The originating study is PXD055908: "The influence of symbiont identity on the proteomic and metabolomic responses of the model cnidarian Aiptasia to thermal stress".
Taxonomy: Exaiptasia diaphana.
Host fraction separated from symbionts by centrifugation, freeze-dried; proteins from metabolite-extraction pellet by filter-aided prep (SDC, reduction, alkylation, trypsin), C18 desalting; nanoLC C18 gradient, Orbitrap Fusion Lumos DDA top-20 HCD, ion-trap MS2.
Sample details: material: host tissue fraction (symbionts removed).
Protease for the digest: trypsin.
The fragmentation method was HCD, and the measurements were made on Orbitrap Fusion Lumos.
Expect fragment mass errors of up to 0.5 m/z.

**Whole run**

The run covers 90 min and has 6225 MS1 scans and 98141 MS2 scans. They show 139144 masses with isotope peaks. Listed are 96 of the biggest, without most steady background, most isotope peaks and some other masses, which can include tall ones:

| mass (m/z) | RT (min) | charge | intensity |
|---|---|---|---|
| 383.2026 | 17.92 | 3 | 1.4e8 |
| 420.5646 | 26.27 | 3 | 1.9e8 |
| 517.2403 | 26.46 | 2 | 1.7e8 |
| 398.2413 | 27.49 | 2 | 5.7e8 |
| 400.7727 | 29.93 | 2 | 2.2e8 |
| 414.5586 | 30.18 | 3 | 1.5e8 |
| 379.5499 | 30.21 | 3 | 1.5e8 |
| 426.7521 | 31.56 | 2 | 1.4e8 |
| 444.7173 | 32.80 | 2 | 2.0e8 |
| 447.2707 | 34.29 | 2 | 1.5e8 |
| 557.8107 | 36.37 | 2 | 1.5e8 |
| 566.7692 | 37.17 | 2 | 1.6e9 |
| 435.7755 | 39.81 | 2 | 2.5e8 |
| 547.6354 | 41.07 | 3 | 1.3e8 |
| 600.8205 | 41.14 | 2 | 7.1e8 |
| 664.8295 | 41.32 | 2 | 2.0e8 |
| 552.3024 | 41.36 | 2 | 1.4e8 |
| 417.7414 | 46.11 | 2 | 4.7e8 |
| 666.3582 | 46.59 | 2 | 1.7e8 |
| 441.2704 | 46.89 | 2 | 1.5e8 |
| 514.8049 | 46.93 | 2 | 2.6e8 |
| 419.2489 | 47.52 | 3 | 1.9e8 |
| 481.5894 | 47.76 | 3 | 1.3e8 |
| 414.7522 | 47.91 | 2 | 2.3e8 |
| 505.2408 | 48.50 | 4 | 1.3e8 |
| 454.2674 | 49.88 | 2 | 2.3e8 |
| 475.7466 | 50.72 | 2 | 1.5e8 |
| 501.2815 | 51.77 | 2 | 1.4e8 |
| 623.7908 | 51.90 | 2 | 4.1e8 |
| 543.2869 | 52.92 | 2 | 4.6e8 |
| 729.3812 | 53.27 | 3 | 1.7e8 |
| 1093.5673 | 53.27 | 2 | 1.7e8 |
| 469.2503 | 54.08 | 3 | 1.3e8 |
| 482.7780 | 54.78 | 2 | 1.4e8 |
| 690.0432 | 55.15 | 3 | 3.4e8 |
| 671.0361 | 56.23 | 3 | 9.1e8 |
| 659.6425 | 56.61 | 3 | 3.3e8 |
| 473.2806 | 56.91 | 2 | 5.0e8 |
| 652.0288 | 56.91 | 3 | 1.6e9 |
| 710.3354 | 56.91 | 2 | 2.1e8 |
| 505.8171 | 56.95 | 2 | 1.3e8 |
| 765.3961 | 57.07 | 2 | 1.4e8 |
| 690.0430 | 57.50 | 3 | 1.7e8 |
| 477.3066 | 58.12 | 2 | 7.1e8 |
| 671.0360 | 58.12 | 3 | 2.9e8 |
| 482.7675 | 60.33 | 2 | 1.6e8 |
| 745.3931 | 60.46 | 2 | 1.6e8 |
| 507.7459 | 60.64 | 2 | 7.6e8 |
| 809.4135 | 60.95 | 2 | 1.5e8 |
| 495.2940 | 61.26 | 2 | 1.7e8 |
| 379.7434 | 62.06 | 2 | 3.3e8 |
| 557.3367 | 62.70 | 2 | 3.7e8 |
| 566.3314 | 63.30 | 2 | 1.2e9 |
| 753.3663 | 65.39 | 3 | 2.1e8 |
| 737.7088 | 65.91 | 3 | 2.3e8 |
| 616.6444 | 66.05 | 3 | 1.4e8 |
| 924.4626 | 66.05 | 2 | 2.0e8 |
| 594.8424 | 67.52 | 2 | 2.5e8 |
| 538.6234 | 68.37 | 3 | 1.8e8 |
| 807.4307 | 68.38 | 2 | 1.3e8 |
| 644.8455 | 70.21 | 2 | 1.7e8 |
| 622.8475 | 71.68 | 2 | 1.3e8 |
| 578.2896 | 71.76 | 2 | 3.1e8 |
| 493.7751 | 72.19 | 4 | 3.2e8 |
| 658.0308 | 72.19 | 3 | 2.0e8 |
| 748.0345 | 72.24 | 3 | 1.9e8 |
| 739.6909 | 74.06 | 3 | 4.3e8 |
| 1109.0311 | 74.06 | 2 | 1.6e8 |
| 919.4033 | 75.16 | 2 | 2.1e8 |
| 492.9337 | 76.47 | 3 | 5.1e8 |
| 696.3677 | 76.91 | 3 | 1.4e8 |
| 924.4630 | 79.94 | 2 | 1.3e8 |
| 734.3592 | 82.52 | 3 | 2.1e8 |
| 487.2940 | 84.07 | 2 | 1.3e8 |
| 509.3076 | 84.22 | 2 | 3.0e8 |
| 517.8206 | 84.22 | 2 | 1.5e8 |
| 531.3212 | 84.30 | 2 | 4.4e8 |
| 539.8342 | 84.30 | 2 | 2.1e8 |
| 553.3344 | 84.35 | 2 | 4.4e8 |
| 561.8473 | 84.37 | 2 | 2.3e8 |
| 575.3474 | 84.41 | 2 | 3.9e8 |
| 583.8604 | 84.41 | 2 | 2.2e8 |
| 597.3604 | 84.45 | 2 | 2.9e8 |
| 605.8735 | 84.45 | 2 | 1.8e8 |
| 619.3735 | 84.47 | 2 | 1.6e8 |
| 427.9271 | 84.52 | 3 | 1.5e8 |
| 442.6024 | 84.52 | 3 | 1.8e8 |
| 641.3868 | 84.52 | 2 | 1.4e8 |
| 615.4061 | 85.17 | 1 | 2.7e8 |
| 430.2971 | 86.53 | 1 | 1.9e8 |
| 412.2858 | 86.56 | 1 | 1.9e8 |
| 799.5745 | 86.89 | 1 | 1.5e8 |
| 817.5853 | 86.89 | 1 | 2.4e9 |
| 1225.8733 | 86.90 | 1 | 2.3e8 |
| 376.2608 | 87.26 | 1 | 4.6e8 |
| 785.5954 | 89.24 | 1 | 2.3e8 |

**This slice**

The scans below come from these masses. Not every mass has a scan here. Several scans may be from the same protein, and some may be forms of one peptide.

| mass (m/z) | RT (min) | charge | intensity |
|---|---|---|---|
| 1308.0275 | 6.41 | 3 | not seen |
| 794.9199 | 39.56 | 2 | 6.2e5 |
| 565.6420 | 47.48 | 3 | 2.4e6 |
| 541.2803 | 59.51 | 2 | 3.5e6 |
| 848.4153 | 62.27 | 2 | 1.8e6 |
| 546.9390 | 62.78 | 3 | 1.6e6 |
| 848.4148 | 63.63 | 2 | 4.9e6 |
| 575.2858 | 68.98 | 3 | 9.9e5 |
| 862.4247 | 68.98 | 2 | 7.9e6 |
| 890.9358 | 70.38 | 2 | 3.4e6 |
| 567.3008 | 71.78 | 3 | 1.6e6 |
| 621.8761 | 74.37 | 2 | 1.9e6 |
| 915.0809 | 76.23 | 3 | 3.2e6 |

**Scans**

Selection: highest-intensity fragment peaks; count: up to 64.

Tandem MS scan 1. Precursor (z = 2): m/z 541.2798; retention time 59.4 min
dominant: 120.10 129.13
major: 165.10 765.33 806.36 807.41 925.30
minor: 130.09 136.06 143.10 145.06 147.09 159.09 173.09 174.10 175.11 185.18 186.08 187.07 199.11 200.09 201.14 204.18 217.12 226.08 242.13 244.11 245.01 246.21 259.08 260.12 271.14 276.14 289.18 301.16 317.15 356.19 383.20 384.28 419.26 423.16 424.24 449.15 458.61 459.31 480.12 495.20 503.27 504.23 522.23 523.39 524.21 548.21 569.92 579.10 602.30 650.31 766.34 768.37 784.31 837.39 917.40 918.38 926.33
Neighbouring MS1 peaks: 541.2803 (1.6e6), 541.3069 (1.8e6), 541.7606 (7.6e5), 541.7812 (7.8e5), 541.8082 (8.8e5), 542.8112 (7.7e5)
Fragment ions: 129.13 a1; 765.33 b5 or y6; 925.30 y7; 136.06 imm(Y); 503.27 y4; 317.15 y3 or b2; 147.09 y1; 926.33 y7+i; 917.40 b7-H2O; 204.18 y2; 602.30 y5; 159.09 imm(W); 918.38 b7-H2O+i; 289.18 a2; 480.12 b3; 383.20 y6(2+); 504.23 y4+i
Match: [Carbamidomethyl]-VC[Carbamidomethyl]YVWLGK, 90%
Source protein: Gelsolin-like domain-containing protein (A0A913WVE2)

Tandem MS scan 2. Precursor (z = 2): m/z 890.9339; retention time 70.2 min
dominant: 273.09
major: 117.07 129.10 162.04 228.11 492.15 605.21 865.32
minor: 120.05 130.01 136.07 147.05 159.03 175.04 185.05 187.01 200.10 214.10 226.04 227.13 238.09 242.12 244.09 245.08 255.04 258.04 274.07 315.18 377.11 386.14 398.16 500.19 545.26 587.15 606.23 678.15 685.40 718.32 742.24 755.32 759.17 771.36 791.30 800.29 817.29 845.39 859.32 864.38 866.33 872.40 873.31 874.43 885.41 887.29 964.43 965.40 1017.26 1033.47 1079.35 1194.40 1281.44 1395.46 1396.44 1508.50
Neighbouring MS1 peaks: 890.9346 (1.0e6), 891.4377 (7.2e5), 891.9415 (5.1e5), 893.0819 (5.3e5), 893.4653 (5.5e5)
Fragment ions: 273.09 b2; 605.21 y5; 865.32 y7; 117.07 a1; 129.10 y1-H2O; 492.15 y4; 377.11 y3; 718.32 y6; 386.14 b3; 255.04 b2-H2O; 147.05 y1; 1281.44 y11; 964.43 y8; 120.05 imm(F); 1194.40 y10; 866.33 y7+i; 817.29 b7; 1079.35 y9; 258.04 y2-H2O; 245.08 a2; 1395.46 y12; 965.40 y8+i; 800.29 b7-NH3; 606.23 y5+i; 1396.44 y12+i; 500.19 b4; 587.15 b5
Match: [Carbamidomethyl]-SQLNSDDVFILDTEK, 70%
Source protein: Gelsolin-like domain-containing protein (A0A913WVE2), if the peptide is right

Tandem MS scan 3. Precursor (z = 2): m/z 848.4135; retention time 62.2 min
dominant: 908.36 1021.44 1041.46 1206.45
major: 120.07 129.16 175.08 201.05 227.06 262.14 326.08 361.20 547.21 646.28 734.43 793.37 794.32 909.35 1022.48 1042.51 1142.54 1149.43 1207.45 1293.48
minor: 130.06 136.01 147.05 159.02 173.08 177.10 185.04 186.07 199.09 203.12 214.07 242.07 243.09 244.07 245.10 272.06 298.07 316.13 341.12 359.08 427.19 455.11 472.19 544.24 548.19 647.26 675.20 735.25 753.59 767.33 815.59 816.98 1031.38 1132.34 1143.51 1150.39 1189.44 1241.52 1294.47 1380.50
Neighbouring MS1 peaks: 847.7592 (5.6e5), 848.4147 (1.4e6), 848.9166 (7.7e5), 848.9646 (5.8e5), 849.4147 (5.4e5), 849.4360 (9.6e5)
Fragment ions: 908.36 y7; 1021.44 y8; 1206.45 y10; 793.37 y6; 547.21 y4 or b6; 1022.48 y8+i; 909.35 y7+i; 201.05 b2; 262.14 y2; 646.28 y5; 1207.45 y10+i; 1293.48 y11; 361.20 y3; 1149.43 b11 or y9; 794.32 y6+i; 175.08 y1; 120.07 imm(F); 173.08 a2; 298.07 b3-H2O; 245.10 y2-NH3; 1294.47 y11+i; 244.07 y2-H2O; 455.11 y7(2+); 647.26 y5+i; 472.19 b5-H2O; 316.13 b3; 1380.50 y12; 675.20 b7
Match: LSDSSGQLDFVE[Carbamidomethyl]VSR, 75%
Source protein: Gelsolin-like domain-containing protein (A0A913WVE2), if the peptide is right

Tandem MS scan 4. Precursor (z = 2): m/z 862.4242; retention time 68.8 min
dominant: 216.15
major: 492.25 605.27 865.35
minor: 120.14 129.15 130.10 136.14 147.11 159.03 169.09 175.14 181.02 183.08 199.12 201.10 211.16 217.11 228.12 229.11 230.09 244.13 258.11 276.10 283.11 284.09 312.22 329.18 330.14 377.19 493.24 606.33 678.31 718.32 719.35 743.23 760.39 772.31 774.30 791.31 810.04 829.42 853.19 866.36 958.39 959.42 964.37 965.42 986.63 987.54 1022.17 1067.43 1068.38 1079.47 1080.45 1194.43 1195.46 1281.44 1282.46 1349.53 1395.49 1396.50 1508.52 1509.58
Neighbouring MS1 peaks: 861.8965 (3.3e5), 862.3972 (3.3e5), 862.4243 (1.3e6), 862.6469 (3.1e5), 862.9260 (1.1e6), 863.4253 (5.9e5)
Fragment ions: 216.15 b2; 865.35 y7; 605.27 y5; 492.25 y4; 718.32 y6; 1395.49 y12; 1281.44 y11; 129.15 y1-H2O; 329.18 b3; 964.37 y8; 199.12 b2-NH3; 377.19 y3; 1079.47 y9; 866.36 y7+i; 1194.43 y10; 1282.46 y11+i; 120.14 imm(F); 1396.50 y12+i; 606.33 y5+i; 258.11 y2-H2O; 147.11 y1; 719.35 y6+i; 312.22 b3-NH3; 965.42 y8+i; 276.10 y2; 760.39 b7; 1080.45 y9+i; 1195.46 y10+i; 1509.58 y13+i; 1508.52 y13; 810.04 y14-H2O(2+); 493.24 y4+i; 743.23 b7-NH3; 853.19 parent-H2O(2+)
Match: SQLNSDDVFILDTEK, 99%
Source protein: Gelsolin-like domain-containing protein (A0A913WVE2)

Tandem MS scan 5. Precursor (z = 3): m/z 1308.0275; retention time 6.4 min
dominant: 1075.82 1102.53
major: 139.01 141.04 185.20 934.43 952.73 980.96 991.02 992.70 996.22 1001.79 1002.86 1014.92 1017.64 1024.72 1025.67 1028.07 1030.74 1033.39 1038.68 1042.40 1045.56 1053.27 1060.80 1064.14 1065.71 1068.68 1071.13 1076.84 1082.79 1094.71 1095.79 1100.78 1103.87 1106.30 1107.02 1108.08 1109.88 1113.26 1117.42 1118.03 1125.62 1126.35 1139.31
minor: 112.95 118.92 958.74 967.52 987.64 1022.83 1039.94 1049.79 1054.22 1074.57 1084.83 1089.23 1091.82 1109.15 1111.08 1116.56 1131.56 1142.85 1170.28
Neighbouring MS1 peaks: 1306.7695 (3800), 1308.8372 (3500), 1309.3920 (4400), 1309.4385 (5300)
Fragment ions: none
Match: unassigned

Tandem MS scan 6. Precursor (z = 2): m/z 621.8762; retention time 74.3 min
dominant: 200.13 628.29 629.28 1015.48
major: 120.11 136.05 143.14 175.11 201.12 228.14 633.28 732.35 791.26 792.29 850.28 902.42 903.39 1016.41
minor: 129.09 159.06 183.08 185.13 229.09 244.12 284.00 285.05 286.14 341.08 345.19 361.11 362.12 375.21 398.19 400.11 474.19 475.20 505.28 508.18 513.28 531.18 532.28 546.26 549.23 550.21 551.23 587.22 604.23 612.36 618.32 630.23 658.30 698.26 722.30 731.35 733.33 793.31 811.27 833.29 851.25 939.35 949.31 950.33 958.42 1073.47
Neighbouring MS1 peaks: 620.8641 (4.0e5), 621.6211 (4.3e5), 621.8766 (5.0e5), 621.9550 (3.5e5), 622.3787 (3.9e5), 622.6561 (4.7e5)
Fragment ions: 200.13 a2; 1015.48 y10; 902.42 y9; 228.14 b2; 732.35 y7; 1016.41 y10+i; 633.28 y6; 903.39 y9+i; 341.08 b3; 398.19 b4; 362.12 y3; 546.26 y5; 129.09 y1-H2O; 733.33 y7+i; 475.20 y4
Match: NILGIVSAIQSK, 99%
Source protein: Dynactin subunit 2 (A0A913YL04)

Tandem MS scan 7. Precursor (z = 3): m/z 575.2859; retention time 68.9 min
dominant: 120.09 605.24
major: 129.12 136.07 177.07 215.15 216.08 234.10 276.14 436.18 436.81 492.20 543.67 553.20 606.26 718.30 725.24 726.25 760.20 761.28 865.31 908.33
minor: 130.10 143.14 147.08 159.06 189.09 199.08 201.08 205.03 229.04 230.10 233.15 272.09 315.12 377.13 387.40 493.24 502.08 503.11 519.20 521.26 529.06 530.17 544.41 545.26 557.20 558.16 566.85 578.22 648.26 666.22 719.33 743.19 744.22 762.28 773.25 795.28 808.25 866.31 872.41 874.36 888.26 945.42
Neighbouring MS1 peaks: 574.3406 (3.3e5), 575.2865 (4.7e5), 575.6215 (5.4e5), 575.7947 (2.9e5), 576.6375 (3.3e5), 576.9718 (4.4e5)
The same neutral mass as scan 4, in a different charge state and at about the same time. Shared peaks include scan 4's b7, y1, y2, y3, y4, y5, y6 and y7.
Fragment ions: 120.09 imm(F); 605.24 y5; 865.31 y7; 718.30 y6; 725.24 b13(2+); 216.08 b2; 760.20 b7; 276.14 y2; 492.20 y4; 606.26 y5+i; 866.31 y7+i; 719.33 y6+i; 377.13 y3; 147.08 y1; 530.17 b5; 189.09 y3(2+)
Match: SQLNSDDVFILDTEK, 99%
Source protein: Gelsolin-like domain-containing protein (A0A913WVE2)

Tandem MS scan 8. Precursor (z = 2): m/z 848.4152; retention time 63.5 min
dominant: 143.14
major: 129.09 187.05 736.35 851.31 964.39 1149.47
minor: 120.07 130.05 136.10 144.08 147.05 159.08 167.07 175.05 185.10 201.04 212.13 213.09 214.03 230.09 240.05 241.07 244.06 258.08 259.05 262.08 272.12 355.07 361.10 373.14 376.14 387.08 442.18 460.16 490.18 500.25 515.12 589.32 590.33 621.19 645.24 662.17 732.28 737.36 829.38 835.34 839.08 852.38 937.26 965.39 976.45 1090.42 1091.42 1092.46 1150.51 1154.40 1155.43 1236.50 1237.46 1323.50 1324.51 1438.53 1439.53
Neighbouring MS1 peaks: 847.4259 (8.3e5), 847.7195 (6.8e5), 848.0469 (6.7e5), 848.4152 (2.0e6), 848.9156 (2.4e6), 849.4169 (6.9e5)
Fragment ions: 143.14 a1; 736.35 y6; 1149.47 y10; 964.39 y8; 851.31 y7; 258.08 b2; 120.07 imm(F); 490.18 y4; 1236.50 y11; 1323.50 y12; 175.05 y1; 373.14 b3; 1150.51 y10+i; 965.39 y8+i; 230.09 a2; 852.38 y7+i; 262.08 y2; 1438.53 y13; 662.17 y12(2+); 1092.46 y9; 589.32 y5; 361.10 y3; 1237.46 y11+i; 737.36 y6+i; 240.05 b2-H2O; 1090.42 b10-NH3; 1324.51 y12+i; 732.28 b7; 244.06 y2-H2O; 460.16 b4; 1091.42 b10-NH3+i; 442.18 b4-H2O; 355.07 b3-H2O; 1439.53 y13+i
Match: [Carbamidomethyl]-LSDSSGQLDFVEVSR, 65%
Source protein: Gelsolin-like domain-containing protein (A0A913WVE2), if the peptide is right

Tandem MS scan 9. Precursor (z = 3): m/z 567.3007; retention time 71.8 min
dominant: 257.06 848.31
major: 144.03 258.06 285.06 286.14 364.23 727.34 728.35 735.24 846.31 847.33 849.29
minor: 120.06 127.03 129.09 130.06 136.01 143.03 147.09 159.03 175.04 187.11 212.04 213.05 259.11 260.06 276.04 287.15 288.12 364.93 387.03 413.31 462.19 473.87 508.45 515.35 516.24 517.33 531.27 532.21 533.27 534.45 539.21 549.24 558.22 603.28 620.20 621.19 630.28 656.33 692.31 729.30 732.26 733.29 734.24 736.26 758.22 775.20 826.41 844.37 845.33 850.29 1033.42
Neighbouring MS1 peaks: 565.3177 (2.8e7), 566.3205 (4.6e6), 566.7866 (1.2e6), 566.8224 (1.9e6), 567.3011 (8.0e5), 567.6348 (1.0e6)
Fragment ions: 727.34 y6; 728.35 y6+i; 364.23 y6(2+); 159.03 imm(W); 620.20 y11(2+); 462.19 b3; 775.20 b6; 630.28 y5; 515.35 y4; 826.41 y7; 175.04 y1
Match: WDC[Carbamidomethyl]VVDVVPDVIKR, 98%
Source protein: Dynactin subunit 2 (A0A913YL04)

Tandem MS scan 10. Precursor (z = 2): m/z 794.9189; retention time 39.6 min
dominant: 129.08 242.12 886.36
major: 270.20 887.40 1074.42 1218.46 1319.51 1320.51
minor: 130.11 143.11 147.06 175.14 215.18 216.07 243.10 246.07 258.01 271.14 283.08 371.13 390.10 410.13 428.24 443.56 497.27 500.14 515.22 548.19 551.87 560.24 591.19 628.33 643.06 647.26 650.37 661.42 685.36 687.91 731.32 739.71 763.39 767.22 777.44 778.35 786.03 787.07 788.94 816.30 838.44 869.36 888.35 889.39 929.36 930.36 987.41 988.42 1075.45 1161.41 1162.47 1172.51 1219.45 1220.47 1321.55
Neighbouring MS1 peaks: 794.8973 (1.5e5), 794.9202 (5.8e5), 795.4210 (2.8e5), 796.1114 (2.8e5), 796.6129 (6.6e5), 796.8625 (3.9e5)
Fragment ions: 242.12 a2; 129.08 a1; 886.36 y8; 1319.51 y13; 887.40 y8+i; 1320.51 y13+i; 270.20 b2; 1218.46 y12; 1074.42 y10; 1219.45 y12+i; 987.41 y9; 371.13 b3; 786.03 parent-H2O(2+); 1161.41 y11; 1075.45 y10+i; 390.10 y3; 988.42 y9+i; 1162.47 y11+i; 175.14 y1; 869.36 y8-NH3; 410.13 b4-H2O; 443.56 y8(2+); 515.22 b5; 560.24 y5; 428.24 b4
Match: [Carbamidomethyl]-VLTGSSTPQTGLSQR, 65%
Source protein: Dynactin subunit 2 (A0A913YL04), if the peptide is right

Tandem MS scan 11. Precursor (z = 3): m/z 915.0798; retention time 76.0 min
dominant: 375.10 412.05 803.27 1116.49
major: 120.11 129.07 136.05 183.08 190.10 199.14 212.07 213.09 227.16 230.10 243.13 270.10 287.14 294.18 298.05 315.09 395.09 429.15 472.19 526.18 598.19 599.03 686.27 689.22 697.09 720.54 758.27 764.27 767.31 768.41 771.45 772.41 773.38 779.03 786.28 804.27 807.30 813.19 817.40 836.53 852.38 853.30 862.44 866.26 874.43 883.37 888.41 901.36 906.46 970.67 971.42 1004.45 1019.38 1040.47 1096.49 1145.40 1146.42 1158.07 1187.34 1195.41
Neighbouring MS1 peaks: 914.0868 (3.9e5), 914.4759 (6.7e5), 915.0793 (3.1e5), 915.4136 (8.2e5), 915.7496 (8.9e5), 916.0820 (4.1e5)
Fragment ions: 803.27 b6; 120.11 imm(F); 315.09 b2; 804.27 b6+i; 1158.07 y21(2+); 689.22 b5; 190.10 a1; 136.05 imm(Y); 807.30 b14(2+); 1187.34 y11; 971.42 y18(2+); 526.18 b4; 287.14 a2; 779.03 b13(2+); 866.26 y16(2+); 429.15 b3; 883.37 b7-NH3; 1019.38 y19-H2O(2+) or y19-NH3(2+)
Match: [Carbamidomethyl]-C[Carbamidomethyl]PNPYNPITVVDEGHETHGFNAAF, 40%
Source protein: Gelsolin-like domain-containing protein (A0A913WVE2), if the peptide is right

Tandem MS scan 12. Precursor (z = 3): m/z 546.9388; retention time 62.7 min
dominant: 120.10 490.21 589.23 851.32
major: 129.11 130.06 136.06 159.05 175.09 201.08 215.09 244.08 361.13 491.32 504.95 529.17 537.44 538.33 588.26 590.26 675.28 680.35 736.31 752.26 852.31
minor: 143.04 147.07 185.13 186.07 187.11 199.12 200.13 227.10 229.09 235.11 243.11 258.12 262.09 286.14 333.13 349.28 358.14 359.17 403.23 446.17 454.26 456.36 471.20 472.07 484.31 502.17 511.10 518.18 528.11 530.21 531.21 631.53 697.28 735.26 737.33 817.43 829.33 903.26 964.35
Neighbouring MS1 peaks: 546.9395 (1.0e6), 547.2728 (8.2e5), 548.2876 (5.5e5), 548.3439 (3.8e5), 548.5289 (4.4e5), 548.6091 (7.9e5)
Fragment ions: 120.10 imm(F); 490.21 y4 or b5; 589.23 y5; 851.32 y7; 736.31 y6; 529.17 b6-H2O; 201.08 b2; 175.09 y1; 244.08 y2-H2O; 680.35 b13-H2O(2+); 361.13 y3; 852.31 y7+i; 675.28 b7; 590.26 y5+i; 262.09 y2; 403.23 b4; 737.33 y6+i; 530.21 b6-H2O+i
Match: LSDSSGQLDFVEVSR, 99%
Source protein: Gelsolin-like domain-containing protein (A0A913WVE2)

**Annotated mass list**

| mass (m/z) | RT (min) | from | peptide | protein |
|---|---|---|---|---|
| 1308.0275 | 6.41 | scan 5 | unassigned | - |
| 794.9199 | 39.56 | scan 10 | [Carbamidomethyl]-VLTGSSTPQTGLSQR (uncertain) | Dynactin subunit 2 (A0A913YL04), if the peptide is right |
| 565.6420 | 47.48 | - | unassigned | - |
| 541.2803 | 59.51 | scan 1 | [Carbamidomethyl]-VC[Carbamidomethyl]YVWLGK | Gelsolin-like domain-containing protein (A0A913WVE2) |
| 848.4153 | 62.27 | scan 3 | LSDSSGQLDFVE[Carbamidomethyl]VSR (uncertain) | Gelsolin-like domain-containing protein (A0A913WVE2), if the peptide is right |
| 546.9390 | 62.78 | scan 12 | LSDSSGQLDFVEVSR | Gelsolin-like domain-containing protein (A0A913WVE2) |
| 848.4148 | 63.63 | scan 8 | [Carbamidomethyl]-LSDSSGQLDFVEVSR (uncertain) | Gelsolin-like domain-containing protein (A0A913WVE2), if the peptide is right |
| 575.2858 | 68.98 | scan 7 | SQLNSDDVFILDTEK | Gelsolin-like domain-containing protein (A0A913WVE2) |
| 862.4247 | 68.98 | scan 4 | SQLNSDDVFILDTEK | Gelsolin-like domain-containing protein (A0A913WVE2) |
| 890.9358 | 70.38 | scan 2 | [Carbamidomethyl]-SQLNSDDVFILDTEK (uncertain) | Gelsolin-like domain-containing protein (A0A913WVE2), if the peptide is right |
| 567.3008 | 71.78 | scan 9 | WDC[Carbamidomethyl]VVDVVPDVIKR | Dynactin subunit 2 (A0A913YL04) |
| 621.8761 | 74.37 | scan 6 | NILGIVSAIQSK | Dynactin subunit 2 (A0A913YL04) |
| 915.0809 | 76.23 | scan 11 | [Carbamidomethyl]-C[Carbamidomethyl]PNPYNPITVVDEGHETHGFNAAF (only a guess) | Gelsolin-like domain-containing protein (A0A913WVE2), if the peptide is right |

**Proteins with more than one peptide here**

- Scans 1, 4, 7 and 12: 3 peptides of Gelsolin-like domain-containing protein (A0A913WVE2). These scans cover residues 56-70 and 77-99 of its 145 residues. Scans 2, 3, 8 and 11 may belong here too.
- Scans 6 and 9: 2 peptides of Dynactin subunit 2 (A0A913YL04). These scans cover residues 256-267 and 319-332 of its 408 residues. Scan 10 may belong here too.